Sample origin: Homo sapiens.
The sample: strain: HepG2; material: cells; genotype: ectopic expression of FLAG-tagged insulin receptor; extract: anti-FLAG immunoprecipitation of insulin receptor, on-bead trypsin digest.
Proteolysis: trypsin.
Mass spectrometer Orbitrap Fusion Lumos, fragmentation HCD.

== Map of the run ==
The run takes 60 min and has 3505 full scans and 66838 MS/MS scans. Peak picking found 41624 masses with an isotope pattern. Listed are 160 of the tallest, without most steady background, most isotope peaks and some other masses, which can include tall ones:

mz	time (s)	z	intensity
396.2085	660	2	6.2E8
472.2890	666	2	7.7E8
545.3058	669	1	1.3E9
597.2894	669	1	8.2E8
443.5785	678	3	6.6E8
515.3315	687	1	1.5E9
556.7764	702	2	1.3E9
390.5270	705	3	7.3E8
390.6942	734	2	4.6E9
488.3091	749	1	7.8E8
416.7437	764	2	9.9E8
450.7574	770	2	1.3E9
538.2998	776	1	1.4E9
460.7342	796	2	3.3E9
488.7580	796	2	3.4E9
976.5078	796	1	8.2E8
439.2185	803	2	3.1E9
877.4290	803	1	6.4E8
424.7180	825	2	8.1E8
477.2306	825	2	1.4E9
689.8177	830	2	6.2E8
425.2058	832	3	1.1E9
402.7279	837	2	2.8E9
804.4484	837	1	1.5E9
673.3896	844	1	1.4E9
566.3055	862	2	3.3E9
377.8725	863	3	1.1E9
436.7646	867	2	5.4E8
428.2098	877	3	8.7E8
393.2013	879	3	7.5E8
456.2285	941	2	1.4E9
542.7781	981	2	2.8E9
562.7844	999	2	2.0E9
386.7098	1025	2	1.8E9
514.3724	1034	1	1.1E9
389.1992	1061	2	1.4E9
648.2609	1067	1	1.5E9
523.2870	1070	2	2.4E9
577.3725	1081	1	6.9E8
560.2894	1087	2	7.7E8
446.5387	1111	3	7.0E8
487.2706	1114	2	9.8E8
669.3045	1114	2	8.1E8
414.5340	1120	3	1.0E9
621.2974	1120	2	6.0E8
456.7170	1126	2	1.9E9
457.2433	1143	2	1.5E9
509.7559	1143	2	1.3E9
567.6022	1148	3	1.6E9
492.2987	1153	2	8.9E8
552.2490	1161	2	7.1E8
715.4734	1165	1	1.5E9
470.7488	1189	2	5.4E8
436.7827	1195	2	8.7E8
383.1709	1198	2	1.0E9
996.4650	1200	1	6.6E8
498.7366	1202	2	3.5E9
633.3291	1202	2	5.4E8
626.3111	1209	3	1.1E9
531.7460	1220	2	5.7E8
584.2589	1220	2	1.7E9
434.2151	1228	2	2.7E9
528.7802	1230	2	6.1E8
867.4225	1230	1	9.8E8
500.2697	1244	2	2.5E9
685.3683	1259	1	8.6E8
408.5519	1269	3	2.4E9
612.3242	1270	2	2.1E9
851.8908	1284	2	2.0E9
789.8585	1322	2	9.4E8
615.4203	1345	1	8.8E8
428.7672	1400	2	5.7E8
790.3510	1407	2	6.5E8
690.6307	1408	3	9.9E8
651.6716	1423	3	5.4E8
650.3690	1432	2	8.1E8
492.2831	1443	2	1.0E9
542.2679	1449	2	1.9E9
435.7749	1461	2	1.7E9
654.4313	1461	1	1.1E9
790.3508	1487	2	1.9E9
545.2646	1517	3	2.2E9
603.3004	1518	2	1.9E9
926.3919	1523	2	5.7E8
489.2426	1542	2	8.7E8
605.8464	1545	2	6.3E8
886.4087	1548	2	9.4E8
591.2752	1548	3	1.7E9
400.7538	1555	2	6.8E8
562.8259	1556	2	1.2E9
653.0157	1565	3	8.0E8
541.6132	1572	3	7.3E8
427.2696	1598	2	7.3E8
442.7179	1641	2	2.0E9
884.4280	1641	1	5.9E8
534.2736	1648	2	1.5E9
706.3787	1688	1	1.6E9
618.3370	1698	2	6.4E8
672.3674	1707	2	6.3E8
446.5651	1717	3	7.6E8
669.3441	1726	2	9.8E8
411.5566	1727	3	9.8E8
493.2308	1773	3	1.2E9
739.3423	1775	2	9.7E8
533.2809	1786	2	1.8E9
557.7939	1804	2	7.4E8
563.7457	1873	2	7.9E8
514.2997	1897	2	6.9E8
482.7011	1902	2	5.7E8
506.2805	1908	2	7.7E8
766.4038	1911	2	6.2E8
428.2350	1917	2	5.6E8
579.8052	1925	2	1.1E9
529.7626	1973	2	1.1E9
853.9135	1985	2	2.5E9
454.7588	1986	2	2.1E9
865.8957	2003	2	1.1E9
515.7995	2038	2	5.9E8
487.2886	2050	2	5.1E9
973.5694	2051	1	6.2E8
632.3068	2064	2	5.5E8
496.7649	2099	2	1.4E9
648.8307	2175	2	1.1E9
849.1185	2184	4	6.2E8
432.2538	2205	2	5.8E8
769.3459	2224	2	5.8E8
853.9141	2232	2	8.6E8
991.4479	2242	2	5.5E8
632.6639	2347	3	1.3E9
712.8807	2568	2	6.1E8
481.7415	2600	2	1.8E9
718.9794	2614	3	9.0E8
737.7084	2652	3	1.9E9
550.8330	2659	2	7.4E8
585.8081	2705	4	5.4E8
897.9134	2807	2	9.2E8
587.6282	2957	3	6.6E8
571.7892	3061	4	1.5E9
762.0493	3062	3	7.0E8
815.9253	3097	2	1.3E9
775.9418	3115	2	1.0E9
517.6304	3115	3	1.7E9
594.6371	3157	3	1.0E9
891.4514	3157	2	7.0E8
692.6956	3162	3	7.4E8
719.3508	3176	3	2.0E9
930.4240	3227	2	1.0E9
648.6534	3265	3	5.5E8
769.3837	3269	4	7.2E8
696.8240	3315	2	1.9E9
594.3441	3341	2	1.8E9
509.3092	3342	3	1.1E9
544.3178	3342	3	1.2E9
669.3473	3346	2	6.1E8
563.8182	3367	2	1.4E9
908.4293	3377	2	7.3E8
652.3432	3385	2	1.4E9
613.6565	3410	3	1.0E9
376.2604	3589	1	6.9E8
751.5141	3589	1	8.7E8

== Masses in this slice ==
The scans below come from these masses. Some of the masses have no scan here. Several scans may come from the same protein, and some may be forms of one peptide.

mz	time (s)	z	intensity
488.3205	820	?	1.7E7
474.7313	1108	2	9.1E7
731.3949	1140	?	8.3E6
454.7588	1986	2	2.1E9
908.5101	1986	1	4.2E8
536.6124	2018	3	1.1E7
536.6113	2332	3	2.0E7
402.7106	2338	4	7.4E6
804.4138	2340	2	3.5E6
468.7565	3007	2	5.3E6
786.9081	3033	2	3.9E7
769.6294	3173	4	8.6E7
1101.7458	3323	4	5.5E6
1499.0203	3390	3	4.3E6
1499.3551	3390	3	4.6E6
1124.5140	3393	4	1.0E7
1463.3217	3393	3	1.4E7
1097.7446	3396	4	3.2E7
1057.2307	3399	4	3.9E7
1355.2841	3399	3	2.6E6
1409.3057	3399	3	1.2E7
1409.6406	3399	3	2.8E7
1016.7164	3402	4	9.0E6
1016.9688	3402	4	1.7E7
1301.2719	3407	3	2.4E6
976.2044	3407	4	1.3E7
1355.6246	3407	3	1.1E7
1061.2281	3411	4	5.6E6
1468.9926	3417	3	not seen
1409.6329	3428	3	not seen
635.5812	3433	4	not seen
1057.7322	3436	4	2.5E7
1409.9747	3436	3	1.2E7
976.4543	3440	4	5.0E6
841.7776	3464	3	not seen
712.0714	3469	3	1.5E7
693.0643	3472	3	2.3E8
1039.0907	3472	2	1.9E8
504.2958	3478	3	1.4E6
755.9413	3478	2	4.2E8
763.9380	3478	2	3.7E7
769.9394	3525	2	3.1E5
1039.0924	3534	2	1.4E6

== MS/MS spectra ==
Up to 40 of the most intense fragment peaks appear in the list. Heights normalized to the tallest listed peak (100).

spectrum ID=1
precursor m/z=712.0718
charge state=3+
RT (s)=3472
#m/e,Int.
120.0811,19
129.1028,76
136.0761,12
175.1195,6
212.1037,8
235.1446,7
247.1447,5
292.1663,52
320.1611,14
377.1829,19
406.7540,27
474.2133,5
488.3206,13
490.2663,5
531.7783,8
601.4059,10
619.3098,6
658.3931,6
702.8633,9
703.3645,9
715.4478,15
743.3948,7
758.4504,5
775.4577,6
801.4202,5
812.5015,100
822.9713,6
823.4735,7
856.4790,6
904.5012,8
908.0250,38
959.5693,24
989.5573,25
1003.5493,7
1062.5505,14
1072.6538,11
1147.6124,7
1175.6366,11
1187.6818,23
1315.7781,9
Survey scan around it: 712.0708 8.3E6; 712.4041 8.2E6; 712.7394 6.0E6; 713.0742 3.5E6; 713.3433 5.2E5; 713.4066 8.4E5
Fragment matches: y1+ +R (175.1195) | y4+ +TVI (488.3206) | y5+ +L (601.4059) | y6+ +N (715.4478) | y7+ +P (812.5015) | y7++ (406.7540) | y8+ +F (959.5693) | y9+ +L (1072.6538) | y10+ +D (1187.6818) | y11+ +K (1315.7781) | y11++ (658.3931) | y13++ +SL (758.4504) | y14++ +E (822.9713) | y16++ +GL (908.0250) | y17++ +Y (989.5573) | b2+ +(+57.02)-VY (320.1611) | b3+ +G (377.1829) | b4+ +L (490.2663) | b5+ +E (619.3098) | b9+ (1062.5505) | b9++ (531.7783) | b10+ +L (1175.6366) | b7-H2O+ (801.4202) | a1+ (129.1028) | a2+ (292.1663) | int. PN (212.1037) | F immonium (120.0811) | Y immonium (136.0761) | y14++ iso1 (823.4735)
Interpretation: (+57.02)-VYGLESLKDLFPNLTVIR [good]
Protein: Insulin receptor (INSR, P06213)

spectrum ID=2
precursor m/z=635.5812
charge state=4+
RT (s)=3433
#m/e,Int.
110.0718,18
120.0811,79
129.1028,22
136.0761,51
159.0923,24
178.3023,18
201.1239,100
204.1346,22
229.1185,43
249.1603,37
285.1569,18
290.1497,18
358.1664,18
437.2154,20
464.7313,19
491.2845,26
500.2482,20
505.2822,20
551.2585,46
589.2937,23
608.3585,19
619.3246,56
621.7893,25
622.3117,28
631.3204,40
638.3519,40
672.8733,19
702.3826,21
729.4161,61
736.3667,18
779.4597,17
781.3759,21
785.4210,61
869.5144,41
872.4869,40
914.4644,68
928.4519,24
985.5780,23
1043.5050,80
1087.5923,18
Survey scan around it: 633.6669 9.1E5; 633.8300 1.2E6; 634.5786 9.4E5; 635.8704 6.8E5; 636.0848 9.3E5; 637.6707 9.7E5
Fragment matches: y10++ (608.3585) | y11++ +E (672.8733) | y12++ +I (729.4161) | b6+ (736.3667) | y1-H2O+ (129.1028) | b10-H2O++ (589.2937) | b16-NH3++ (928.4519) | int. IEGH (437.2154) | H immonium (110.0718) | F immonium (120.0811)
Interpretation: LHELENC(+57.02)SVIEGHLQILLM(+15.99)FK [good]
Protein: Insulin receptor (INSR, P06213)

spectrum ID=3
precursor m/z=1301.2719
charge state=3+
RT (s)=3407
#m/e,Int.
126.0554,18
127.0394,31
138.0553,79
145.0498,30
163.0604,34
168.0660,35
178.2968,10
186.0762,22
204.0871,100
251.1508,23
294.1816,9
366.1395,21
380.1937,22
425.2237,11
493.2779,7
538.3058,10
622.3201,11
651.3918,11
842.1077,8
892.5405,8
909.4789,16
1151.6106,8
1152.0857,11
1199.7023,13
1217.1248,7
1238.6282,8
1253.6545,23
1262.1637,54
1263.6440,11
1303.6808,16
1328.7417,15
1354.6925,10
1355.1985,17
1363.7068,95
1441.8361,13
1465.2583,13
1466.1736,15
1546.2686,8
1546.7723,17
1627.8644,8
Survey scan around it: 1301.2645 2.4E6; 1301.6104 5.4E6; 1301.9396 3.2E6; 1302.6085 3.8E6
Fragment matches: y2+ +FK (294.1816) | y3+ +M (425.2237) | y4+ +L (538.3058) | y5+ +L (651.3918) | y7+ +QI (892.5405) | y10+ +GHL (1199.7023) | y11+ +E (1328.7417) | y12+ +I (1441.8361) | b2+ +LH (251.1508) | b3+ +E (380.1937) | b4+ +L (493.2779) | b5+ +E (622.3201) | HexNAc fragment (138.0553) | HexNAc-2H2O (168.0660) | HexNAc-H2O (186.0762) | HexNAc (204.0871) | HexHexNAc (366.1395) | Y0++ (1262.1637) | Y1++ (1363.7068) | Y3++ (1546.2686) | Y3++ iso1 (1546.7723)
Interpretation: LHELEN(+1378.48)C(+57.02)SVIEGHLQILLMFK [good]
Protein: Insulin receptor (INSR, P06213)

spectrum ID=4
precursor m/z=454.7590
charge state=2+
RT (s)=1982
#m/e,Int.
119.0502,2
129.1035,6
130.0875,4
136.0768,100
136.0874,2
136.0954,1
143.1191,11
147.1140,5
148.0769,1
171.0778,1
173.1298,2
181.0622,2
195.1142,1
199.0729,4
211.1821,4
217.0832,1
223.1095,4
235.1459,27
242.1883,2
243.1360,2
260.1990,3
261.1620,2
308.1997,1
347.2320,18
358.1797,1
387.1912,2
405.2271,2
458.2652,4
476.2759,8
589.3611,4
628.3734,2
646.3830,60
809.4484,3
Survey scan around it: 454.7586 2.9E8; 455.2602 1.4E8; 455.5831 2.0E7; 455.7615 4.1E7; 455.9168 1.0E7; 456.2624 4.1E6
Fragment matches: y1+ +K (147.1140) | y2+ +L (260.1990) | y3+ +S (347.2320) | y4+ +E (476.2759) | y5+ +L (589.3611) | y6+ +G (646.3830) | y7+ +Y (809.4484) | y7++ (405.2271) | y1-H2O+ (129.1035) | y1-NH3+ (130.0875) | y2-H2O+ (242.1883) | y4-H2O+ (458.2652) | y6-H2O+ (628.3734) | a2+ (235.1459) | int. ES-H2O (199.0729) | int. ES (217.0832) | int. LE (243.1360) | int. GLES (387.1912) | Y immonium (136.0768)
Interpretation: VYGLESLK [firm]
Protein: Insulin receptor (INSR, P06213)

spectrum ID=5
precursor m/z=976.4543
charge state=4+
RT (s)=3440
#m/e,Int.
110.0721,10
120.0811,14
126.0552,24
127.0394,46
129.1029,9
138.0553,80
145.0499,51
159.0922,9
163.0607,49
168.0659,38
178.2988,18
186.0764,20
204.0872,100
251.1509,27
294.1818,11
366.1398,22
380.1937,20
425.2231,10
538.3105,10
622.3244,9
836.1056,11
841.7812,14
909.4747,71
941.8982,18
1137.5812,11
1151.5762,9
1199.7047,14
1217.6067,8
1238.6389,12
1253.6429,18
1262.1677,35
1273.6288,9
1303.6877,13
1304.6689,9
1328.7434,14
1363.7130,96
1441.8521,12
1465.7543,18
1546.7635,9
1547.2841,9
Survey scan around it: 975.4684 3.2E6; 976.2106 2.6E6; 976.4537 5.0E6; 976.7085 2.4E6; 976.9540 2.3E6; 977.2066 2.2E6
Fragment matches: y2+ +FK (294.1818) | y3+ +M (425.2231) | y4+ +L (538.3105) | y10+ (1199.7047) | y11+ +E (1328.7434) | b2+ +LH (251.1509) | b3+ +E (380.1937) | b5+ +LE (622.3244) | y1-H2O+ (129.1029) | HexNAc fragment (138.0553) | HexNAc-2H2O (168.0659) | HexNAc-H2O (186.0764) | HexNAc (204.0872) | HexHexNAc (366.1398) | Y0+++ (841.7812) | Y1+++ (909.4747) | Y0++ (1262.1677) | Y1++ (1363.7130) | H immonium (110.0721) | F immonium (120.0811)
Interpretation: LHELEN(+1378.48)C(+57.02)SVIEGHLQILLMFK at M+1 [good]
Protein: Insulin receptor (INSR, P06213)

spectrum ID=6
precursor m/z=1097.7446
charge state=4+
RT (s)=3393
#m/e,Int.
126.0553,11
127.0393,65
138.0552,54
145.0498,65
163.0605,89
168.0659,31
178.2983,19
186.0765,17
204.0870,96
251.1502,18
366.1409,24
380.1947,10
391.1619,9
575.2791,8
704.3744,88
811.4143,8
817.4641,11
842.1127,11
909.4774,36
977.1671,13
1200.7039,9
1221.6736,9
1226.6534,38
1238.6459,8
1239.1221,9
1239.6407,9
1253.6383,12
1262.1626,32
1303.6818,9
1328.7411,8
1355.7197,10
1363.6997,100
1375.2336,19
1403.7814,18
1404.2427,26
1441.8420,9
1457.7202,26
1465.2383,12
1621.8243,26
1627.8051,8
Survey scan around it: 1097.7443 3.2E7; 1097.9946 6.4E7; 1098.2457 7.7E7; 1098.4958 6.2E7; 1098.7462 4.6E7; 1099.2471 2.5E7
Fragment matches: y11+ (1328.7411) | y12+ +I (1441.8420) | b2+ +LH (251.1502) | b3+ +E (380.1947) | HexNAc fragment (138.0552) | HexNAc-2H2O (168.0659) | HexNAc-H2O (186.0765) | HexNAc (204.0870) | HexHexNAc (366.1409) | Y1+++ (909.4774) | Y2+++ (977.1671) | Y0++ (1262.1626) | Y1++ (1363.6997) | Y2++ (1465.2383)
Interpretation: LHELEN(+1864.63)C(+57.02)SVIEGHLQILLMFK [good]
Protein: Insulin receptor (INSR, P06213)

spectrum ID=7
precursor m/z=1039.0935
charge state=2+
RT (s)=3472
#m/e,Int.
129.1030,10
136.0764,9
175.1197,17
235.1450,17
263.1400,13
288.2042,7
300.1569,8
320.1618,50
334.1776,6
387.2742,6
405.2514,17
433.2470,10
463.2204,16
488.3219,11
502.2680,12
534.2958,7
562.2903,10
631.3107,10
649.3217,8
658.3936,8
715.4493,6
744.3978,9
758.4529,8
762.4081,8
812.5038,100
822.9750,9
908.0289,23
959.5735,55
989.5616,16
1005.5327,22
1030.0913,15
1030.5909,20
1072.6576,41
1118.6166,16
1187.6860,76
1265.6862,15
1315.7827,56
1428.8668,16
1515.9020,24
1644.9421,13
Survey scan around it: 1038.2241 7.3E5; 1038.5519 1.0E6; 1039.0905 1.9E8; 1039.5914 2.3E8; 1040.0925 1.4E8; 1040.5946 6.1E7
Relative to scan 1, this peptide measures about 57.02 Da lighter. The peaks in common include that scan's y9+, y10+, y11+, y11++, y13++, y14++, y16++ and y17++. Shifted by that mass: that scan's b2+ to 263.1400, b3+ to 320.1618, b4+ to 433.2470, b5+ to 562.2903, b9+ to 1005.5327.
Fragment matches: y1+ +R (175.1197) | y2+ +I (288.2042) | y3+ +V (387.2742) | y4+ +T (488.3219) | y6+ +NL (715.4493) | y7+ +P (812.5038) | y8+ +F (959.5735) | y9+ +L (1072.6576) | y10+ +D (1187.6860) | y11+ +K (1315.7827) | y11++ (658.3936) | y12+ +L (1428.8668) | y13+ +S (1515.9020) | y13++ (758.4529) | y14+ +E (1644.9421) | y14++ (822.9750) | y16++ +GL (908.0289) | y17++ +Y (989.5616) | b2+ +VY (263.1400) | b3+ +G (320.1618) | b4+ +L (433.2470) | b5+ +E (562.2903) | b6+ +S (649.3217) | b7+ +L (762.4081) | b9+ +KD (1005.5327) | b10+ +L (1118.6166) | b11+ +F (1265.6862) | b6-H2O+ (631.3107) | b7-H2O+ (744.3978) | a2+ (235.1450) | a4+ (405.2514) | a5+ (534.2958) | precursor-H2O++ (1030.0913) | precursor-NH3++ (1030.5909) | int. GLE (300.1569) | int. YGL (334.1776) | int. YGLE (463.2204) | Y immonium (136.0764)
Interpretation: VYGLESLKDLFPNLTVIR [firm]
Protein: Insulin receptor (INSR, P06213)

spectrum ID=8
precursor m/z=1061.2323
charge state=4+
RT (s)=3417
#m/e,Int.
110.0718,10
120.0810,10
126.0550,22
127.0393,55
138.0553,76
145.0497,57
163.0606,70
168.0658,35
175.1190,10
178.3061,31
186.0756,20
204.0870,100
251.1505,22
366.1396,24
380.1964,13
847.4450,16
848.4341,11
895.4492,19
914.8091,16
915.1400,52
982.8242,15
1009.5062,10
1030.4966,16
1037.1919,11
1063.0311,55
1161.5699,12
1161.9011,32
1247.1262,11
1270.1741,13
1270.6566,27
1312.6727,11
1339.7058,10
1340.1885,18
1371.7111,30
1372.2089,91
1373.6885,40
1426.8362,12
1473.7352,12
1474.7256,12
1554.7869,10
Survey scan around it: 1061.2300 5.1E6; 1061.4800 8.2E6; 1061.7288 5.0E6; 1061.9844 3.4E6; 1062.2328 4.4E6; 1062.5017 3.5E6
Fragment matches: no ion series assigned
Interpretation: not identified

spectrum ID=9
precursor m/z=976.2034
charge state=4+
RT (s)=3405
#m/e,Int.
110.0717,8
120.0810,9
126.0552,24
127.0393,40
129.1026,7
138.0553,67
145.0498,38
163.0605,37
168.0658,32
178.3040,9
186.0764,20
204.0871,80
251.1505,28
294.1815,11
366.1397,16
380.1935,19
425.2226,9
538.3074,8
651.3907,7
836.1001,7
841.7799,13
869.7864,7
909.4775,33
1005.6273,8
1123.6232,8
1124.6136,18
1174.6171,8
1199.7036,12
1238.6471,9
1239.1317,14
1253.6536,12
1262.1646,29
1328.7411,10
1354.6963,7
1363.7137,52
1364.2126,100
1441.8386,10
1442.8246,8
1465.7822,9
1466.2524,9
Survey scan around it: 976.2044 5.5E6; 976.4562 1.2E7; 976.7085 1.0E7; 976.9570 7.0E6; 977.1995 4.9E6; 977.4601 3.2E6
Fragment matches: y2+ +FK (294.1815) | y3+ +M (425.2226) | y4+ +L (538.3074) | y5+ +L (651.3907) | y8+ +LQI (1005.6273) | y10+ +GH (1199.7036) | y11+ +E (1328.7411) | y12+ +I (1441.8386) | b2+ +LH (251.1505) | b3+ +E (380.1935) | y1-H2O+ (129.1026) | HexNAc fragment (138.0553) | HexNAc-2H2O (168.0658) | HexNAc-H2O (186.0764) | HexNAc (204.0871) | HexHexNAc (366.1397) | Y0+++ (841.7799) | Y1+++ (909.4775) | Y0++ (1262.1646) | H immonium (110.0717) | F immonium (120.0810)
Interpretation: LHELEN(+1378.48)C(+57.02)SVIEGHLQILLMFK [good]
Protein: Insulin receptor (INSR, P06213)

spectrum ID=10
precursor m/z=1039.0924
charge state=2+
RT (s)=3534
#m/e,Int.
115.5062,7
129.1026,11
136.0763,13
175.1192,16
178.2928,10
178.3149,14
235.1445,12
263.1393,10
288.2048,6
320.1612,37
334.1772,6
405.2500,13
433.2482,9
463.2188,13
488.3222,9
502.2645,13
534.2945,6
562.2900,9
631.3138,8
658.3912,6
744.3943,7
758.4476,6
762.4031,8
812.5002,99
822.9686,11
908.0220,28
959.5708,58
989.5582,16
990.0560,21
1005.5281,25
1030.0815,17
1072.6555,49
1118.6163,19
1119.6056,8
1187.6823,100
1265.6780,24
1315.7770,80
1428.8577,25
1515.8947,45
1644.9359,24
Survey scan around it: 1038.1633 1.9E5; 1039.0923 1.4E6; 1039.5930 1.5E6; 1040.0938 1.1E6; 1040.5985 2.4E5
The same precursor as scan 7. Shared peaks include scan 7's y11++, y12+, y13+, y13++, y14+, y14++, y16++ and y17++.
Fragment matches: y1+ +R (175.1192) | y2+ +I (288.2048) | y4+ +TV (488.3222) | y7+ +PNL (812.5002) | y8+ +F (959.5708) | y9+ +L (1072.6555) | y10+ +D (1187.6823) | y11+ +K (1315.7770) | y11++ (658.3912) | y12+ +L (1428.8577) | y13+ +S (1515.8947) | y13++ (758.4476) | y14+ +E (1644.9359) | y14++ (822.9686) | y16++ +GL (908.0220) | y17++ +Y (989.5582) | b2+ +VY (263.1393) | b3+ +G (320.1612) | b4+ +L (433.2482) | b5+ +E (562.2900) | b7+ +SL (762.4031) | b9+ +KD (1005.5281) | b10+ +L (1118.6163) | b11+ +F (1265.6780) | b6-H2O+ (631.3138) | b7-H2O+ (744.3943) | a2+ (235.1445) | a4+ (405.2500) | a5+ (534.2945) | precursor-H2O++ (1030.0815) | int. YGL (334.1772) | int. YGLE (463.2188) | Y immonium (136.0763) | y17++ iso1 (990.0560)
Interpretation: VYGLESLKDLFPNLTVIR [firm]
Protein: Insulin receptor (INSR, P06213)

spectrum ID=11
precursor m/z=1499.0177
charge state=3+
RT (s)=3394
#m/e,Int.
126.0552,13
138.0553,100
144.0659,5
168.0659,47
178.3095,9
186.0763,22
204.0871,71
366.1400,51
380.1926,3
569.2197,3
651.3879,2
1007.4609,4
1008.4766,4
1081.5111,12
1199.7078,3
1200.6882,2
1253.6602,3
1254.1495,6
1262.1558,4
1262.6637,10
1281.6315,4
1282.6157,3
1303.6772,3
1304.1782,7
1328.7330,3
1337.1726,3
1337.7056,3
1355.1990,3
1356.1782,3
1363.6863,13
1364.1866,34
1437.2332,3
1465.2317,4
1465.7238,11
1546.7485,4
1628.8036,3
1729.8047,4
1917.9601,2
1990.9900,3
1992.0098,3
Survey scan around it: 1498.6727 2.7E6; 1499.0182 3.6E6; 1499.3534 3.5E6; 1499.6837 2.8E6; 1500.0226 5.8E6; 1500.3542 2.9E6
Fragment matches: y5+ (651.3879) | y10+ (1199.7078) | y11+ +E (1328.7330) | b3+ +LHE (380.1926) | HexNAc fragment (138.0553) | HexNAc fragment (144.0659) | HexNAc-2H2O (168.0659) | HexNAc-H2O (186.0763) | HexNAc (204.0871) | HexHexNAc (366.1400) | Y0++ (1262.1558) | Y1++ (1363.6863) | Y2++ (1465.2317) | Y0++ iso1 (1262.6637) | Y1++ iso1 (1364.1866) | Y2++ iso1 (1465.7238)
Interpretation: LHELENC(+57.02)SVIEGHLQILLMFK with an N-glycan of about 1972 Da, composition not settled [good]
Protein: Insulin receptor (INSR, P06213)

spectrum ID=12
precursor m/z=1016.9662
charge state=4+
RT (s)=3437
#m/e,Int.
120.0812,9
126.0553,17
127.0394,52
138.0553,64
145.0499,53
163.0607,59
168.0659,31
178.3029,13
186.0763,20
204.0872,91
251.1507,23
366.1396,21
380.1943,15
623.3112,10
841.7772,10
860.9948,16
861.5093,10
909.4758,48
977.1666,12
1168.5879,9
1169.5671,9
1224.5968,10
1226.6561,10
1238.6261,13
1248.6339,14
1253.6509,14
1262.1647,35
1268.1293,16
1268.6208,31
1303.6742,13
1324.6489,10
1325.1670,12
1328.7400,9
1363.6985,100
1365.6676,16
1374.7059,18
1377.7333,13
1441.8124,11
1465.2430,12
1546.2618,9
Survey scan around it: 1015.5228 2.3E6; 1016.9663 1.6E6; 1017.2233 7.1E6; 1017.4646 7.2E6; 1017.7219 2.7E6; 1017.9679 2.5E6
Fragment matches: y11+ (1328.7400) | y12+ +I (1441.8124) | b2+ +LH (251.1507) | b3+ +E (380.1943) | HexNAc fragment (138.0553) | HexNAc-2H2O (168.0659) | HexNAc-H2O (186.0763) | HexNAc (204.0872) | HexHexNAc (366.1396) | Y0+++ (841.7772) | Y1+++ (909.4758) | Y2+++ (977.1666) | Y0++ (1262.1647) | Y1++ (1363.6985) | Y2++ (1465.2430) | Y3++ (1546.2618) | F immonium (120.0812)
Interpretation: LHELEN(+1540.53)C(+57.02)SVIEGHLQILLMFK at M+1 [good]
Protein: Insulin receptor (INSR, P06213)

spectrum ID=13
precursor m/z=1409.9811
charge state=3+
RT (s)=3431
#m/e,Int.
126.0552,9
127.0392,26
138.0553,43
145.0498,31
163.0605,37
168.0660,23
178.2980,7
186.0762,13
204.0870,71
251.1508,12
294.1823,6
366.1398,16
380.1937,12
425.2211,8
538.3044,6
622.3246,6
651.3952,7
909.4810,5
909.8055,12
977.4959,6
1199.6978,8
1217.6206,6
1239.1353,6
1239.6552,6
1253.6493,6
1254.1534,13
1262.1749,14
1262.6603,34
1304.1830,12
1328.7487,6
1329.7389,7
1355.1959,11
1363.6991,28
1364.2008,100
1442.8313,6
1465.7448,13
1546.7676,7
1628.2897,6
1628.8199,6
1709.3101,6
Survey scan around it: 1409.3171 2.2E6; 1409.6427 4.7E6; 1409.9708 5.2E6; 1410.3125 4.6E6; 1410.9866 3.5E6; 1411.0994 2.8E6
Fragment matches: y2+ +FK (294.1823) | y3+ +M (425.2211) | y4+ +L (538.3044) | y5+ +L (651.3952) | y10+ (1199.6978) | y11+ +E (1328.7487) | b2+ +LH (251.1508) | b3+ +E (380.1937) | b5+ +LE (622.3246) | HexNAc fragment (138.0553) | HexNAc-2H2O (168.0660) | HexNAc-H2O (186.0762) | HexNAc (204.0870) | HexHexNAc (366.1398) | Y1+++ (909.4810) | Y0++ (1262.1749) | Y1++ (1363.6991)
Interpretation: LHELEN(+1704.63)C(+57.02)SVIEGHLQILLMFK [good]
Protein: Insulin receptor (INSR, P06213)

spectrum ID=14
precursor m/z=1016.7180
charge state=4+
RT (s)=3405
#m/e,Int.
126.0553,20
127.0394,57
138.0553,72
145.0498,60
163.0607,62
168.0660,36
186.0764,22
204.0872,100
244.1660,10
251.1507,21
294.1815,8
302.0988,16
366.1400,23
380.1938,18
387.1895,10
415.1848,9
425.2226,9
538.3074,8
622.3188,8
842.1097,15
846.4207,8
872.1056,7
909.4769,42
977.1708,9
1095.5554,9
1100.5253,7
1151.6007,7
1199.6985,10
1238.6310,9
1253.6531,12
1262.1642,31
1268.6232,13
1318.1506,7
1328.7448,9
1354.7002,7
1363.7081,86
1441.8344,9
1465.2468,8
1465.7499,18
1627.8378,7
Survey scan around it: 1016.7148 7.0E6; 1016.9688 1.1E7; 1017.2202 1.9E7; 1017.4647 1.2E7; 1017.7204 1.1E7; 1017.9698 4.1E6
Fragment matches: y2+ +FK (294.1815) | y3+ +M (425.2226) | y4+ +L (538.3074) | y10+ (1199.6985) | y11+ +E (1328.7448) | y12+ +I (1441.8344) | b2+ +LH (251.1507) | b3+ +E (380.1938) | b5+ +LE (622.3188) | HexNAc fragment (138.0553) | HexNAc-2H2O (168.0660) | HexNAc-H2O (186.0764) | HexNAc (204.0872) | HexHexNAc (366.1400) | Y1+++ (909.4769) | Y2+++ (977.1708) | Y0++ (1262.1642) | Y1++ (1363.7081) | Y2++ (1465.2468) | Y2++ iso1 (1465.7499)
Interpretation: LHELEN(+1540.53)C(+57.02)SVIEGHLQILLMFK [good]
Protein: Insulin receptor (INSR, P06213)

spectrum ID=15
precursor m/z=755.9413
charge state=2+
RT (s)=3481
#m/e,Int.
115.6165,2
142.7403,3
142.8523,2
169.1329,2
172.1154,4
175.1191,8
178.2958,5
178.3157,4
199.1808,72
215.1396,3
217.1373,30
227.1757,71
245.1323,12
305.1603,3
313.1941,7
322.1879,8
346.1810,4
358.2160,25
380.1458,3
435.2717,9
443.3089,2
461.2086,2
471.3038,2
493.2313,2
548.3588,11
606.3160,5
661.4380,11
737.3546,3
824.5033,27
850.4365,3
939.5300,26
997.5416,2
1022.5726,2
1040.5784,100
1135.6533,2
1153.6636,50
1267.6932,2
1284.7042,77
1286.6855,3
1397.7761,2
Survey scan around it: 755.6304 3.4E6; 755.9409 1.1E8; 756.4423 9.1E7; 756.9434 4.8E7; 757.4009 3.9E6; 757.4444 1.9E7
Fragment matches: y1+ +R (175.1191) | y2+ +F (322.1879) | y3+ +L (435.2717) | y4+ +L (548.3588) | y5+ +L (661.4380) | y6+ +Y (824.5033) | y7+ +D (939.5300) | y8+ +T (1040.5784) | y9+ +I (1153.6636) | y10+ +M (1284.7042) | y11+ +I (1397.7761) | b2+ +LI (227.1757) | b3+ +M (358.2160) | b4+ +I (471.3038) | b7+ +TDY (850.4365) | y2-NH3+ (305.1603) | y8-H2O+ (1022.5726) | y9-H2O+ (1135.6533) | a2+ (199.1808) | a4+ (443.3089) | int. IT (215.1396) | int. IM-CO (217.1373) | int. IM (245.1323) | int. MIT (346.1810) | int. TDY (380.1458) | int. MITD (461.2086) | int. ITDY (493.2313)
Interpretation: LIMITDYLLLFR [firm]
Protein: Insulin receptor (INSR, P06213)

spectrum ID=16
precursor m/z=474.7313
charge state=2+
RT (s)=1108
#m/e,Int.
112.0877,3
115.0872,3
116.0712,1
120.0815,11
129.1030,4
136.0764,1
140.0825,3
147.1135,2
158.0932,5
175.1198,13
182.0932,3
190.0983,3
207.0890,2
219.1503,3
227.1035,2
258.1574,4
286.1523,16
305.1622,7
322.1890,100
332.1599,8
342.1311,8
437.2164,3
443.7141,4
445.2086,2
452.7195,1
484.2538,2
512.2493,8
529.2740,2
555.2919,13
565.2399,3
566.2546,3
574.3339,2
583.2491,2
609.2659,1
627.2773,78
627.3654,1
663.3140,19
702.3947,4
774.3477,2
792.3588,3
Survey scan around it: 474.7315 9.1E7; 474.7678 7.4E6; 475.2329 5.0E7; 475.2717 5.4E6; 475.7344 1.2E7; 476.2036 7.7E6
Fragment matches: y1+ +R (175.1198) | y2+ +F (322.1890) | y3+ +D (437.2164) | y4+ +E (566.2546) | y5+ +P (663.3140) | y5++ (332.1599) | b2+ +(+27.99)-TR (286.1523) | b4+ +PE (512.2493) | b5+ +D (627.2773) | b6+ +F (774.3477) | y1-NH3+ (158.0932) | y2-NH3+ (305.1622) | b5-H2O+ (609.2659) | a2+ (258.1574) | a4+ (484.2538) | int. PE (227.1035) | int. PED (342.1311) | R-NH3 immonium (112.0877) | F immonium (120.0815)
Interpretation: (+27.99)-TRPEDFR [good]
Protein: Insulin receptor (INSR, P06213)

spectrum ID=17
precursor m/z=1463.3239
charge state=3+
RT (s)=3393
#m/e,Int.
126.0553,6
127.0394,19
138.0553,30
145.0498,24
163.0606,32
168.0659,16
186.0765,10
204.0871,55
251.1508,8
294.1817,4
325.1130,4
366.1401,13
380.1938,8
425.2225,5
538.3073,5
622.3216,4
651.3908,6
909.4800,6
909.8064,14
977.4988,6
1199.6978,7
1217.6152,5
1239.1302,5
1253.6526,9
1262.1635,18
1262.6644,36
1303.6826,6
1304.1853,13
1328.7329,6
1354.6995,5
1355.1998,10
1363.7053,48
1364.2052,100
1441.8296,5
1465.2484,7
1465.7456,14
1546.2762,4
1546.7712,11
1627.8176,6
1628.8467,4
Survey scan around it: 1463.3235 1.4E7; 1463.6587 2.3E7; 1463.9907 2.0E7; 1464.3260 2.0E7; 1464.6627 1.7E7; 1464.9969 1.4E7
Fragment matches: y2+ +FK (294.1817) | y3+ +M (425.2225) | y4+ +L (538.3073) | y5+ +L (651.3908) | y10+ (1199.6978) | y11+ +E (1328.7329) | y12+ +I (1441.8296) | b2+ +LH (251.1508) | b3+ +E (380.1938) | b5+ +LE (622.3216) | HexNAc fragment (138.0553) | HexNAc-2H2O (168.0659) | HexNAc-H2O (186.0765) | HexNAc (204.0871) | HexHexNAc (366.1401) | Y0++ (1262.1635) | Y1++ (1363.7053) | Y2++ (1465.2484) | Y3++ (1546.2762) | Y0++ iso1 (1262.6644) | Y1++ iso1 (1364.2052) | Y2++ iso1 (1465.7456) | Y3++ iso1 (1546.7712)
Interpretation: LHELEN(+1864.63)C(+57.02)SVIEGHLQILLMFK [good]
Protein: Insulin receptor (INSR, P06213)

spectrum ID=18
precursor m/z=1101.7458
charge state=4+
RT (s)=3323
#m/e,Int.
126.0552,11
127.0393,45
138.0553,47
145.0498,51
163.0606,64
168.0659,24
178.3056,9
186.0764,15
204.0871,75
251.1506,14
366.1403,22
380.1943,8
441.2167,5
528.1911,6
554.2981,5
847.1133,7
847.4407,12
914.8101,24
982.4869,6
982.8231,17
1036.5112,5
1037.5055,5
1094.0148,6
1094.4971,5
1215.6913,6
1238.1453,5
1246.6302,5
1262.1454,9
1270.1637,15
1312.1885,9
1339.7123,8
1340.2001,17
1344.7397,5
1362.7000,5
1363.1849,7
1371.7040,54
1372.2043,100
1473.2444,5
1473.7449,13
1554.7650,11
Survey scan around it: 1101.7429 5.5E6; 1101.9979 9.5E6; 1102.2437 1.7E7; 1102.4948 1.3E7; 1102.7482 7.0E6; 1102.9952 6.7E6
Fragment matches: y3+ +M(+15.99)FK (441.2167) | y4+ +L (554.2981) | y10+ (1215.6913) | y11+ +E (1344.7397) | b2+ +LH (251.1506) | b3+ +E (380.1943) | HexNAc fragment (138.0553) | HexNAc-2H2O (168.0659) | HexNAc-H2O (186.0764) | HexNAc (204.0871) | HexHexNAc (366.1403) | Hex2HexNAc (528.1911) | Y0+++ (847.1133) | Y1+++ (914.8101) | Y2+++ (982.4869) | Y3+++ (1036.5112) | Y0++ (1270.1637) | Y1++ (1371.7040) | Y2++ (1473.2444) | Y0+++ iso1 (847.4407) | Y2+++ iso1 (982.8231) | Y1++ iso1 (1372.2043) | Y2++ iso1 (1473.7449)
Interpretation: LHELEN(+1864.63)C(+57.02)SVIEGHLQILLM(+15.99)FK [good]
Protein: Insulin receptor (INSR, P06213)

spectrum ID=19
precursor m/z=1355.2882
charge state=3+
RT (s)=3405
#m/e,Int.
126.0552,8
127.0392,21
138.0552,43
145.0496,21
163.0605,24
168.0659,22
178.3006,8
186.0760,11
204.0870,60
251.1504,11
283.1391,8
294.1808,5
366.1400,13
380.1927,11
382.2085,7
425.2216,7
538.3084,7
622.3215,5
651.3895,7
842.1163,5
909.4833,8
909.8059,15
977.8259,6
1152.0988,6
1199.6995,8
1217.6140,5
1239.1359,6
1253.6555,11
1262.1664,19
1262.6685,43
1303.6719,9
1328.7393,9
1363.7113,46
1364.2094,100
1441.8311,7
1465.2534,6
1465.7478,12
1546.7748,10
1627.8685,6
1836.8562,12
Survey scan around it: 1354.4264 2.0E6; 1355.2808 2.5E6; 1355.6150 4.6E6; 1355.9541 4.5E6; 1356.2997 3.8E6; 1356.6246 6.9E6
Fragment matches: no ion series assigned
Interpretation: no confident match

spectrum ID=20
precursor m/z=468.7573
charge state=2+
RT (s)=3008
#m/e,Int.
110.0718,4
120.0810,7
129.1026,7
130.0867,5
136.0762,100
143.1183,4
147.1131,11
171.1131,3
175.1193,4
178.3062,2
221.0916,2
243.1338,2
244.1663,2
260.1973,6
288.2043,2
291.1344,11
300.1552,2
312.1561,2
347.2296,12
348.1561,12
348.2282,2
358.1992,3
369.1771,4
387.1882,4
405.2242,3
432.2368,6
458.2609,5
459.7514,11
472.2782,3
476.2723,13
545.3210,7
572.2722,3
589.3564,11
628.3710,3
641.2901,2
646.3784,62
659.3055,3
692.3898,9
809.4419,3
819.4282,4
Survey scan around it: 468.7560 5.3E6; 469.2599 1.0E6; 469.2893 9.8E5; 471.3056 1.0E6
Against scan 4, this peptide measures about 28.00 Da heavier. Recurring here: that scan's y1+, y2+, y3+, y4+, y5+, y6+, y7+ and y7++.
Fragment matches: y1+ +K (147.1131) | y2+ +L (260.1973) | y3+ +S (347.2296) | y4+ +E (476.2723) | y5+ +L (589.3564) | y6+ +G (646.3784) | y7+ +Y (809.4419) | y7++ (405.2242) | b2+ +(+27.99)-VY (291.1344) | b3+ +G (348.1561) | y1-H2O+ (129.1026) | y1-NH3+ (130.0867) | y4-H2O+ (458.2609) | y6-H2O+ (628.3710) | b5-H2O+ (572.2722) | b6-H2O+ (659.3055) | precursor-H2O++ (459.7514) | int. GL-CO (143.1183) | int. GL (171.1131) | int. YG (221.0916) | int. LE (243.1338) | int. GLE (300.1552) | int. GLES (387.1882) | Y immonium (136.0762)
Interpretation: (+27.99)-VYGLESLK [fair]
Protein: Insulin receptor (INSR, P06213), if the peptide is right

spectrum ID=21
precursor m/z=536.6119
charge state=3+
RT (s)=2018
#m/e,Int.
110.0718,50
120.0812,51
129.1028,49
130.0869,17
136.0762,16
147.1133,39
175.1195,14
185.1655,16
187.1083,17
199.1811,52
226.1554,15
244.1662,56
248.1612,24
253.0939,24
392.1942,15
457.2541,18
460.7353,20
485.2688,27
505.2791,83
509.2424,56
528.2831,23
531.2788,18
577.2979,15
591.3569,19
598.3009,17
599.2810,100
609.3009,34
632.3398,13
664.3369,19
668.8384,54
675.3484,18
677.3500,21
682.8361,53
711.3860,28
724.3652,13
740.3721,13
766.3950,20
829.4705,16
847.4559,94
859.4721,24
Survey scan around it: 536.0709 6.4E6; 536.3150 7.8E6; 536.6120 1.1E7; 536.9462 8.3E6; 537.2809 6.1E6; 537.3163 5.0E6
Fragment matches: y1+ +K (147.1133) | y2+ +P (244.1662) | y5+ +LSF (591.3569) | y8++ +FRD (505.2791) | b5+ (599.2810) | b8++ +FRD (509.2424) | b10++ +LS (609.3009) | b11++ +F (682.8361) | y1-H2O+ (129.1028) | y1-NH3+ (130.0869) | y2-H2O+ (226.1554) | F immonium (120.0812)
Interpretation: TRPEDFRDLSFPK [good]
Protein: Insulin receptor (INSR, P06213)

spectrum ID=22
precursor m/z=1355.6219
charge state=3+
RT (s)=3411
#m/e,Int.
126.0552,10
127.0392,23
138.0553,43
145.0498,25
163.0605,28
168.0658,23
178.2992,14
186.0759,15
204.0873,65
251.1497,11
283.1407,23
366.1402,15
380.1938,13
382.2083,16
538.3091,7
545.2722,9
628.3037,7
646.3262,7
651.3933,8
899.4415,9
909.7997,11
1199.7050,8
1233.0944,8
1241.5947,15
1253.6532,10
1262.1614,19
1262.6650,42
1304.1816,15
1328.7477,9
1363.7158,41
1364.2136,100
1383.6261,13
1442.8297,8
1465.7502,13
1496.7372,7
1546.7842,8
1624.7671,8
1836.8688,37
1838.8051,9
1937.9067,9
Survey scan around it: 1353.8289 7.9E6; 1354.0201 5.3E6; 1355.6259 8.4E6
Fragment matches: y4+ (538.3091) | y5+ +L (651.3933) | y10+ (1199.7050) | y11+ +E (1328.7477) | b2+ +LH (251.1497) | b3+ +E (380.1938) | HexNAc fragment (138.0553) | HexNAc-2H2O (168.0658) | HexNAc-H2O (186.0759) | HexNAc (204.0873) | HexHexNAc (366.1402) | Y0++ (1262.1614) | Y1++ (1363.7158) | Y0++ iso1 (1262.6650) | Y1++ iso1 (1364.2136)
Interpretation: LHELEN(+1540.53)C(+57.02)SVIEGHLQILLMFK at M+1 [good]
Protein: Insulin receptor (INSR, P06213)

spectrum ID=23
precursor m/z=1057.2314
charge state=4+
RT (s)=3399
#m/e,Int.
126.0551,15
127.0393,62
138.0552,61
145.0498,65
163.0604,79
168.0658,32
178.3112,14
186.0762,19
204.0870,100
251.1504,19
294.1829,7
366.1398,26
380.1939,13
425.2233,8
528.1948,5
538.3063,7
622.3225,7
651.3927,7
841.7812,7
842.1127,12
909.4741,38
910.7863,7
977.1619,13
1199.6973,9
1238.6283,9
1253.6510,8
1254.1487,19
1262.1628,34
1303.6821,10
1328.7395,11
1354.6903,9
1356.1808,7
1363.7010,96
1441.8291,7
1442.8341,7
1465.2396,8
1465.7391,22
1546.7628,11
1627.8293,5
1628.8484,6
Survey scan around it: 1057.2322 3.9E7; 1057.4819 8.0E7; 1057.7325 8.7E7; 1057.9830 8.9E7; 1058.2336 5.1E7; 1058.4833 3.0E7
Fragment matches: y2+ +FK (294.1829) | y3+ +M (425.2233) | y4+ +L (538.3063) | y5+ +L (651.3927) | y10+ (1199.6973) | y11+ +E (1328.7395) | y12+ +I (1441.8291) | b2+ +LH (251.1504) | b3+ +E (380.1939) | b5+ +LE (622.3225) | HexNAc fragment (138.0552) | HexNAc-2H2O (168.0658) | HexNAc-H2O (186.0762) | HexNAc (204.0870) | HexHexNAc (366.1398) | Hex2HexNAc (528.1948) | Y0+++ (841.7812) | Y1+++ (909.4741) | Y2+++ (977.1619) | Y0++ (1262.1628) | Y1++ (1363.7010) | Y2++ (1465.2396) | Y0+++ iso1 (842.1127) | y12+ iso1 (1442.8341) | Y2++ iso1 (1465.7391)
Interpretation: LHELEN(+1702.58)C(+57.02)SVIEGHLQILLMFK [good]
Protein: Insulin receptor (INSR, P06213)

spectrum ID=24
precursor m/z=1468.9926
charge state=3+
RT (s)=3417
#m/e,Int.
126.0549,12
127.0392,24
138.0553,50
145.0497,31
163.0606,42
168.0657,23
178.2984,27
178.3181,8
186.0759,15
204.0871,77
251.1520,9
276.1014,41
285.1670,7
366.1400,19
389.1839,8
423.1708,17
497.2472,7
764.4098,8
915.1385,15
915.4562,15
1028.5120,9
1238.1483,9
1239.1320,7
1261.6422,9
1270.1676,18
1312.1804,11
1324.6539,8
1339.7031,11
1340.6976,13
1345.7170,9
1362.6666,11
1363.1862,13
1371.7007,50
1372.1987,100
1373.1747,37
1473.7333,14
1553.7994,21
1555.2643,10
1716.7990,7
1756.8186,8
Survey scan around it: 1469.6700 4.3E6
Fragment matches: no ion series assigned
Interpretation: unknown

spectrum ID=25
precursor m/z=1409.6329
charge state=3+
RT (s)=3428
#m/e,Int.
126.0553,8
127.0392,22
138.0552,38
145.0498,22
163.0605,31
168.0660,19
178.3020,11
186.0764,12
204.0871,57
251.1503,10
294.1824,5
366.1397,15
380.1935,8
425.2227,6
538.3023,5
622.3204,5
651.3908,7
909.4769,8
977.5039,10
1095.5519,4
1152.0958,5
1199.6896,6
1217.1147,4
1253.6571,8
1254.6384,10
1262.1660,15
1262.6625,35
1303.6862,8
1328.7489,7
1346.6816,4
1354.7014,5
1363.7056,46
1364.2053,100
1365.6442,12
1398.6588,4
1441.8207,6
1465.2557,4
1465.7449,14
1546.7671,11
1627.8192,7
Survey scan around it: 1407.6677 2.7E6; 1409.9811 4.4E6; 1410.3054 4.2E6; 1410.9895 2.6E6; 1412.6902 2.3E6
Fragment matches: y2+ +FK (294.1824) | y3+ +M (425.2227) | y4+ +L (538.3023) | y5+ +L (651.3908) | y10+ (1199.6896) | y11+ +E (1328.7489) | y12+ +I (1441.8207) | b2+ +LH (251.1503) | b3+ +E (380.1935) | b5+ +LE (622.3204) | HexNAc fragment (138.0552) | HexNAc-2H2O (168.0660) | HexNAc-H2O (186.0764) | HexNAc (204.0871) | HexHexNAc (366.1397) | Y1+++ (909.4769) | Y0++ (1262.1660) | Y1++ (1363.7056) | Y2++ (1465.2557) | Y0++ iso1 (1262.6625) | Y1++ iso1 (1364.2053) | Y2++ iso1 (1465.7449)
Interpretation: LHELEN(+1702.58)C(+57.02)SVIEGHLQILLMFK at M+1 [good]
Protein: Insulin receptor (INSR, P06213)

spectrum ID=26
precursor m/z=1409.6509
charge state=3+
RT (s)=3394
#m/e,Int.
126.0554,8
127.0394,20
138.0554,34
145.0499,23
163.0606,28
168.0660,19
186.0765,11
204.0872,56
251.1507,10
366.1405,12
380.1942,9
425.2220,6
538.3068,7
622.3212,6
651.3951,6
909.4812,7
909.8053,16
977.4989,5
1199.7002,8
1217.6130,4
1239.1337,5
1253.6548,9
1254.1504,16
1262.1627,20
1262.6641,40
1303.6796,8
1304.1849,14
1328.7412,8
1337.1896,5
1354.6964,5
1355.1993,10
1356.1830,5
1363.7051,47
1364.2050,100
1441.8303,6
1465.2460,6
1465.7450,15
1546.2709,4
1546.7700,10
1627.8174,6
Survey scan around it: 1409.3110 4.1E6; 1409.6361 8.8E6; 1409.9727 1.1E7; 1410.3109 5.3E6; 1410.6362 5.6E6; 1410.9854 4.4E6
Fragment matches: y3+ +MFK (425.2220) | y4+ +L (538.3068) | y5+ +L (651.3951) | y10+ (1199.7002) | y11+ +E (1328.7412) | y12+ +I (1441.8303) | b2+ +LH (251.1507) | b3+ +E (380.1942) | b5+ +LE (622.3212) | HexNAc fragment (138.0554) | HexNAc-2H2O (168.0660) | HexNAc-H2O (186.0765) | HexNAc (204.0872) | HexHexNAc (366.1405) | Y0++ (1262.1627) | Y1++ (1363.7051) | Y2++ (1465.2460) | Y3++ (1546.2709) | Y0++ iso1 (1262.6641) | Y1++ iso1 (1364.2050) | Y2++ iso1 (1465.7450) | Y3++ iso1 (1546.7700)
Interpretation: LHELENC(+57.02)SVIEGHLQILLMFK, glycosylated (about 1703 Da of glycan, composition uncertain), taking the precursor as the M+1 isotope peak [good]
Protein: Insulin receptor (INSR, P06213)

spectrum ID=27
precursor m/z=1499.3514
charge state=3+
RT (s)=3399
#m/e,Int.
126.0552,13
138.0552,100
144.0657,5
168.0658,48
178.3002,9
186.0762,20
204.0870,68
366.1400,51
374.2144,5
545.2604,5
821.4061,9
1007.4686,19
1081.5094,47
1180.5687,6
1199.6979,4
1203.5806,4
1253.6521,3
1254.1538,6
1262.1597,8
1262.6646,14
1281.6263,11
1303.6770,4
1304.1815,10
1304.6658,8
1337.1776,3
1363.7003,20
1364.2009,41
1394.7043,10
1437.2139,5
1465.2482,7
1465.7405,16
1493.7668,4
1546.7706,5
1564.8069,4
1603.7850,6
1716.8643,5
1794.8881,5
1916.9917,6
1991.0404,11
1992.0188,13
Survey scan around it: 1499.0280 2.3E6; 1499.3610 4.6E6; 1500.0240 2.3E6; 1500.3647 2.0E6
Fragment matches: no ion series assigned
Interpretation: no reliable match

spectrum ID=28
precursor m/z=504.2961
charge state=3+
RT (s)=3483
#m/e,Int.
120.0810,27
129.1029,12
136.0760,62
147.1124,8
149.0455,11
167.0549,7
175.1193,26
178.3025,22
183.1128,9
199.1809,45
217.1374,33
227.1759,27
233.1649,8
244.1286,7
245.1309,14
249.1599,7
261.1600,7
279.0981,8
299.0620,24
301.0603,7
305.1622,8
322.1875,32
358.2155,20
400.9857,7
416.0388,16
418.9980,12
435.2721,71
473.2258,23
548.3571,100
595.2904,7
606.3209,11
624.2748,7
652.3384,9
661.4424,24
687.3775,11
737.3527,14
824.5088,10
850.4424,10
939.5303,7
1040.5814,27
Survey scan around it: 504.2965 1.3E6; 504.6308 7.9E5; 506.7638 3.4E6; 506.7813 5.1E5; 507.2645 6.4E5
The same neutral mass as scan 15, in a different charge state and at about the same time. Shared peaks include that scan's y1+, y2+, y3+, y4+, y5+, y6+, y7+ and y8+.
Fragment matches: y1+ +R (175.1193) | y2+ +F (322.1875) | y3+ +L (435.2721) | y4+ +L (548.3571) | y5+ +L (661.4424) | y6+ +Y (824.5088) | y7+ +D (939.5303) | y8+ +T (1040.5814) | b2+ +LI (227.1759) | b3+ +M (358.2155) | b6+ +ITD (687.3775) | b7+ +Y (850.4424) | y2-NH3+ (305.1622) | a2+ (199.1809) | int. IM-CO (217.1374) | int. LF-CO (233.1649) | int. IM (245.1309) | int. LF (261.1600) | int. DY (279.0981) | F immonium (120.0810) | Y immonium (136.0760)
Interpretation: LIMITDYLLLFR [firm]
Protein: Insulin receptor (INSR, P06213)

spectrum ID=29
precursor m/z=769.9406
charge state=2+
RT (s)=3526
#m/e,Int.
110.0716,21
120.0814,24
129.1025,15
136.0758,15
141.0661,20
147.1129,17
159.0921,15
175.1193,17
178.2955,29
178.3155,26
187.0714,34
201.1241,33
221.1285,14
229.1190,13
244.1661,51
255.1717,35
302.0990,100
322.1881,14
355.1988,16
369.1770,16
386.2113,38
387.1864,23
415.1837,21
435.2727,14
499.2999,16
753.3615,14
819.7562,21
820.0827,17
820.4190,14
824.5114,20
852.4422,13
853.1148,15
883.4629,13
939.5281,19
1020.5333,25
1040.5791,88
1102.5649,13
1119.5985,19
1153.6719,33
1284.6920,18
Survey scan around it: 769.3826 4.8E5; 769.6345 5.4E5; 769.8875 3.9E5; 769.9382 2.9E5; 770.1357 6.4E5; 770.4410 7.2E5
Against scan 15, this peptide measures about 28.00 Da heavier. Recurring here: scan 15's y1+, y2+, y3+, y6+, y7+, y8+, y9+ and y10+. Moved by the same mass: that scan's b2+ to 255.1717, b3+ to 386.2113, b4+ to 499.2999.
Fragment matches: y1+ +R (175.1193) | y2+ +F (322.1881) | y3+ +L (435.2727) | y6+ +YLL (824.5114) | y7+ +D (939.5281) | y8+ +T (1040.5791) | y9+ +I (1153.6719) | y10+ +M (1284.6920) | b2+ +(+27.99)-LI (255.1717) | b3+ +M (386.2113) | b4+ +I (499.2999) | F immonium (120.0814) | Y immonium (136.0758)
Interpretation: (+27.99)-LIMITDYLLLFR [good]
Protein: Insulin receptor (INSR, P06213)

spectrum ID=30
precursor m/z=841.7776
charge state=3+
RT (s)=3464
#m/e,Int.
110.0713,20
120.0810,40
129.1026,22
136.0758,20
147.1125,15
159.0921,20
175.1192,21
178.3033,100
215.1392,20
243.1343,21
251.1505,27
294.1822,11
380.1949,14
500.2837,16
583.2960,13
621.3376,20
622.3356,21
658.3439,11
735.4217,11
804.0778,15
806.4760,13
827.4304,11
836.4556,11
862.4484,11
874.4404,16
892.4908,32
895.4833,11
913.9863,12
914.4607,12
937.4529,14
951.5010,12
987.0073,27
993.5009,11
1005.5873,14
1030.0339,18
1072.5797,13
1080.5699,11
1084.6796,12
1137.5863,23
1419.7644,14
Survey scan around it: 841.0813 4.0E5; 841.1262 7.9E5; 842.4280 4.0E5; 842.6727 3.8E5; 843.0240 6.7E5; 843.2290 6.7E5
Fragment matches: y1+ +K (147.1125) | y2+ +F (294.1822) | y16++ (951.5010) | y18++ +LE (1072.5797) | y20+++ +HE (804.0778) | b2+ +LH (251.1505) | b3+ +E (380.1949) | b17++ (993.5009) | y1-H2O+ (129.1026) | H immonium (110.0713) | F immonium (120.0810)
Interpretation: LHELENC(+57.02)SVIEGHLQILLMFK [good]
Protein: Insulin receptor (INSR, P06213)

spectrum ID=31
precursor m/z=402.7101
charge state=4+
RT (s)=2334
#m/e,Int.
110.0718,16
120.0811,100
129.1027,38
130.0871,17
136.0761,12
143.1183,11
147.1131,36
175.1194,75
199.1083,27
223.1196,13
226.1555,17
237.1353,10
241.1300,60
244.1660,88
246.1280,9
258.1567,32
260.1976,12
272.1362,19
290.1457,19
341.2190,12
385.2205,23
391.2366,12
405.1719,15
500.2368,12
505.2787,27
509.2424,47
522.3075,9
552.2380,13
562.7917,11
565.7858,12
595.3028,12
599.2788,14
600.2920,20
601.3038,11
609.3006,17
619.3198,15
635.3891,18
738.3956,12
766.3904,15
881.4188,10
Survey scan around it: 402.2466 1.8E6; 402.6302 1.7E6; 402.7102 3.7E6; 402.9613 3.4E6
Same neutral mass as scan 21, in a different charge state, but 5 min later. Recurring here: that scan's b5+, b8++, b10++, y1+, y2+ and y8++.
Fragment matches: y1+ +K (147.1131) | y2+ +P (244.1660) | y3+ +F (391.2366) | y8++ (505.2787) | y9++ +D (562.7917) | b2+ +TR (258.1567) | b5+ +PED (599.2788) | b8++ +FRD (509.2424) | b9++ +L (565.7858) | b10++ +S (609.3006) | y1-H2O+ (129.1027) | y1-NH3+ (130.0871) | y2-H2O+ (226.1555) | b2-NH3+ (241.1300) | b8-H2O++ (500.2368) | b10-H2O++ (600.2920) | int. RD (272.1362) | int. RDL (385.2205) | F immonium (120.0811)
Interpretation: TRPEDFRDLSFPK [firm]
Protein: Insulin receptor (INSR, P06213)

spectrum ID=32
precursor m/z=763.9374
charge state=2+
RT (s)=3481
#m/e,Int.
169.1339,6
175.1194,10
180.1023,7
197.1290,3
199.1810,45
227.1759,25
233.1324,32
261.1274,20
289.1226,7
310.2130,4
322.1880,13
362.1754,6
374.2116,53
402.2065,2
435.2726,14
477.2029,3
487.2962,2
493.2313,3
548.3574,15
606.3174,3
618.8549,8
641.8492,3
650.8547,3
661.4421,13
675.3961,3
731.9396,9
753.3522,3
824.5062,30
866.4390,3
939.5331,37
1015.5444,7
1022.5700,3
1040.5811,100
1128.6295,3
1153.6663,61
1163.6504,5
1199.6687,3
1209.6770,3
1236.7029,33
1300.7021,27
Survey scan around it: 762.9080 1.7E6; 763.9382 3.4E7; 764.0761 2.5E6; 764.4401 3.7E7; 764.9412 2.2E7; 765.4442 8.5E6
Compared with scan 15, the neutral mass is about 15.99 Da heavier. The peaks in common include scan 15's y2+, y3+, y4+, y5+, y6+, y7+, y8+ and y9+. Moved by the same mass: scan 15's b3+ to 374.2116, b4+ to 487.2962, b7+ to 866.4390, y10+ to 1300.7021.
Fragment matches: y1+ +R (175.1194) | y2+ +F (322.1880) | y3+ +L (435.2726) | y4+ +L (548.3574) | y5+ +L (661.4421) | y6+ +Y (824.5062) | y7+ +D (939.5331) | y8+ +T (1040.5811) | y9+ +I (1153.6663) | y10+ +M(+15.99) (1300.7021) | y10++ (650.8547) | b2+ +LI (227.1759) | b3+ +M(+15.99) (374.2116) | b4+ +I (487.2962) | b7+ +TDY (866.4390) | y8-H2O+ (1022.5700) | y10-CH4SO+ (1236.7029) | y10-CH4SO++ (618.8549) | y10-H2O++ (641.8492) | b3-CH4SO+ (310.2130) | a2+ (199.1810) | precursor-CH4SO++ (731.9396) | int. IM(+15.99)-CO (233.1324) | int. IM(+15.99) (261.1274) | int. M(+15.99)IT (362.1754) | int. M(+15.99)ITD (477.2029) | int. ITDY (493.2313)
Interpretation: LIM(+15.99)ITDYLLLFR [firm]
Protein: Insulin receptor (INSR, P06213)

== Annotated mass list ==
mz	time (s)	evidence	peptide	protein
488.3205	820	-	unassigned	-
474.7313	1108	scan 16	(+27.99)-TRPEDFR	INSR
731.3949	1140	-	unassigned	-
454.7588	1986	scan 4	VYGLESLK	INSR
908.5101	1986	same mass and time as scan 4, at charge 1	VYGLESLK	INSR
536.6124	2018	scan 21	TRPEDFRDLSFPK	INSR
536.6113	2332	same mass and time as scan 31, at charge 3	TRPEDFRDLSFPK	INSR
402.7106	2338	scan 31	TRPEDFRDLSFPK	INSR
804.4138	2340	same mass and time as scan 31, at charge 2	TRPEDFRDLSFPK	INSR
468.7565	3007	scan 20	(+27.99)-VYGLESLK (uncertain)	INSR, if the peptide is right
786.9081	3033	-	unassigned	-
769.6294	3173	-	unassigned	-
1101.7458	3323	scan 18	LHELEN(+1864.63)C(+57.02)SVIEGHLQILLM(+15.99)FK	INSR
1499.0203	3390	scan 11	LHELENC(+57.02)SVIEGHLQILLMFK, glycosylated (about 1972 Da of glycan, composition uncertain)	INSR
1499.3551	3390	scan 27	unassigned	-
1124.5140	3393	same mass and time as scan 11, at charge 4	LHELENC(+57.02)SVIEGHLQILLMFK carrying about 1972 Da of N-glycan of unsettled composition	INSR
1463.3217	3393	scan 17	LHELEN(+1864.63)C(+57.02)SVIEGHLQILLMFK	INSR
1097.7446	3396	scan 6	LHELEN(+1864.63)C(+57.02)SVIEGHLQILLMFK	INSR
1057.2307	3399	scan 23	LHELEN(+1702.58)C(+57.02)SVIEGHLQILLMFK	INSR
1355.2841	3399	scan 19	unassigned	-
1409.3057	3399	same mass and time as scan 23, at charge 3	LHELEN(+1702.58)C(+57.02)SVIEGHLQILLMFK	INSR
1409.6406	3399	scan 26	LHELENC(+57.02)SVIEGHLQILLMFK with an N-glycan of about 1703 Da, composition not settled, taking the precursor as the M+1 isotope peak	INSR
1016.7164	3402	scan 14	LHELEN(+1540.53)C(+57.02)SVIEGHLQILLMFK	INSR
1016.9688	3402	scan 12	LHELEN(+1540.53)C(+57.02)SVIEGHLQILLMFK at M+1	INSR
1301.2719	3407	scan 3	LHELEN(+1378.48)C(+57.02)SVIEGHLQILLMFK	INSR
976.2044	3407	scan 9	LHELEN(+1378.48)C(+57.02)SVIEGHLQILLMFK	INSR
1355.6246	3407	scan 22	LHELEN(+1540.53)C(+57.02)SVIEGHLQILLMFK at M+1	INSR
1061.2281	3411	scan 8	unassigned	-
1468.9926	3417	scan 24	unassigned	-
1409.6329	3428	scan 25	LHELEN(+1702.58)C(+57.02)SVIEGHLQILLMFK at M+1	INSR
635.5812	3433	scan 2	LHELENC(+57.02)SVIEGHLQILLM(+15.99)FK	INSR
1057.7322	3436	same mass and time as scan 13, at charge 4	LHELEN(+1704.63)C(+57.02)SVIEGHLQILLMFK	INSR
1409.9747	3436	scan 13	LHELEN(+1704.63)C(+57.02)SVIEGHLQILLMFK	INSR
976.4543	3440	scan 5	LHELEN(+1378.48)C(+57.02)SVIEGHLQILLMFK at M+1	INSR
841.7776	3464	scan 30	LHELENC(+57.02)SVIEGHLQILLMFK	INSR
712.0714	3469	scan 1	(+57.02)-VYGLESLKDLFPNLTVIR	INSR
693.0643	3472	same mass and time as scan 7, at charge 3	VYGLESLKDLFPNLTVIR	INSR
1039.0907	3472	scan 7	VYGLESLKDLFPNLTVIR	INSR
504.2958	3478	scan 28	LIMITDYLLLFR	INSR
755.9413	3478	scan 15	LIMITDYLLLFR	INSR
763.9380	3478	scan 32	LIM(+15.99)ITDYLLLFR	INSR
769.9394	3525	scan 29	(+27.99)-LIMITDYLLLFR	INSR
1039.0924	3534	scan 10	VYGLESLKDLFPNLTVIR	INSR

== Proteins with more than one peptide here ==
- Scans 1, 2, 3, 4, 5, 6, 7, 9, 10, 11, 12, 13, 14, 15, 16, 17, 18, 21, 22, 23, 25, 26, 28, 29, 30, 31 and 32: 6 peptides of Insulin receptor (INSR, P06213). These scans cover residues 47-110 of its 1382 residues. Scan 20 may belong here too.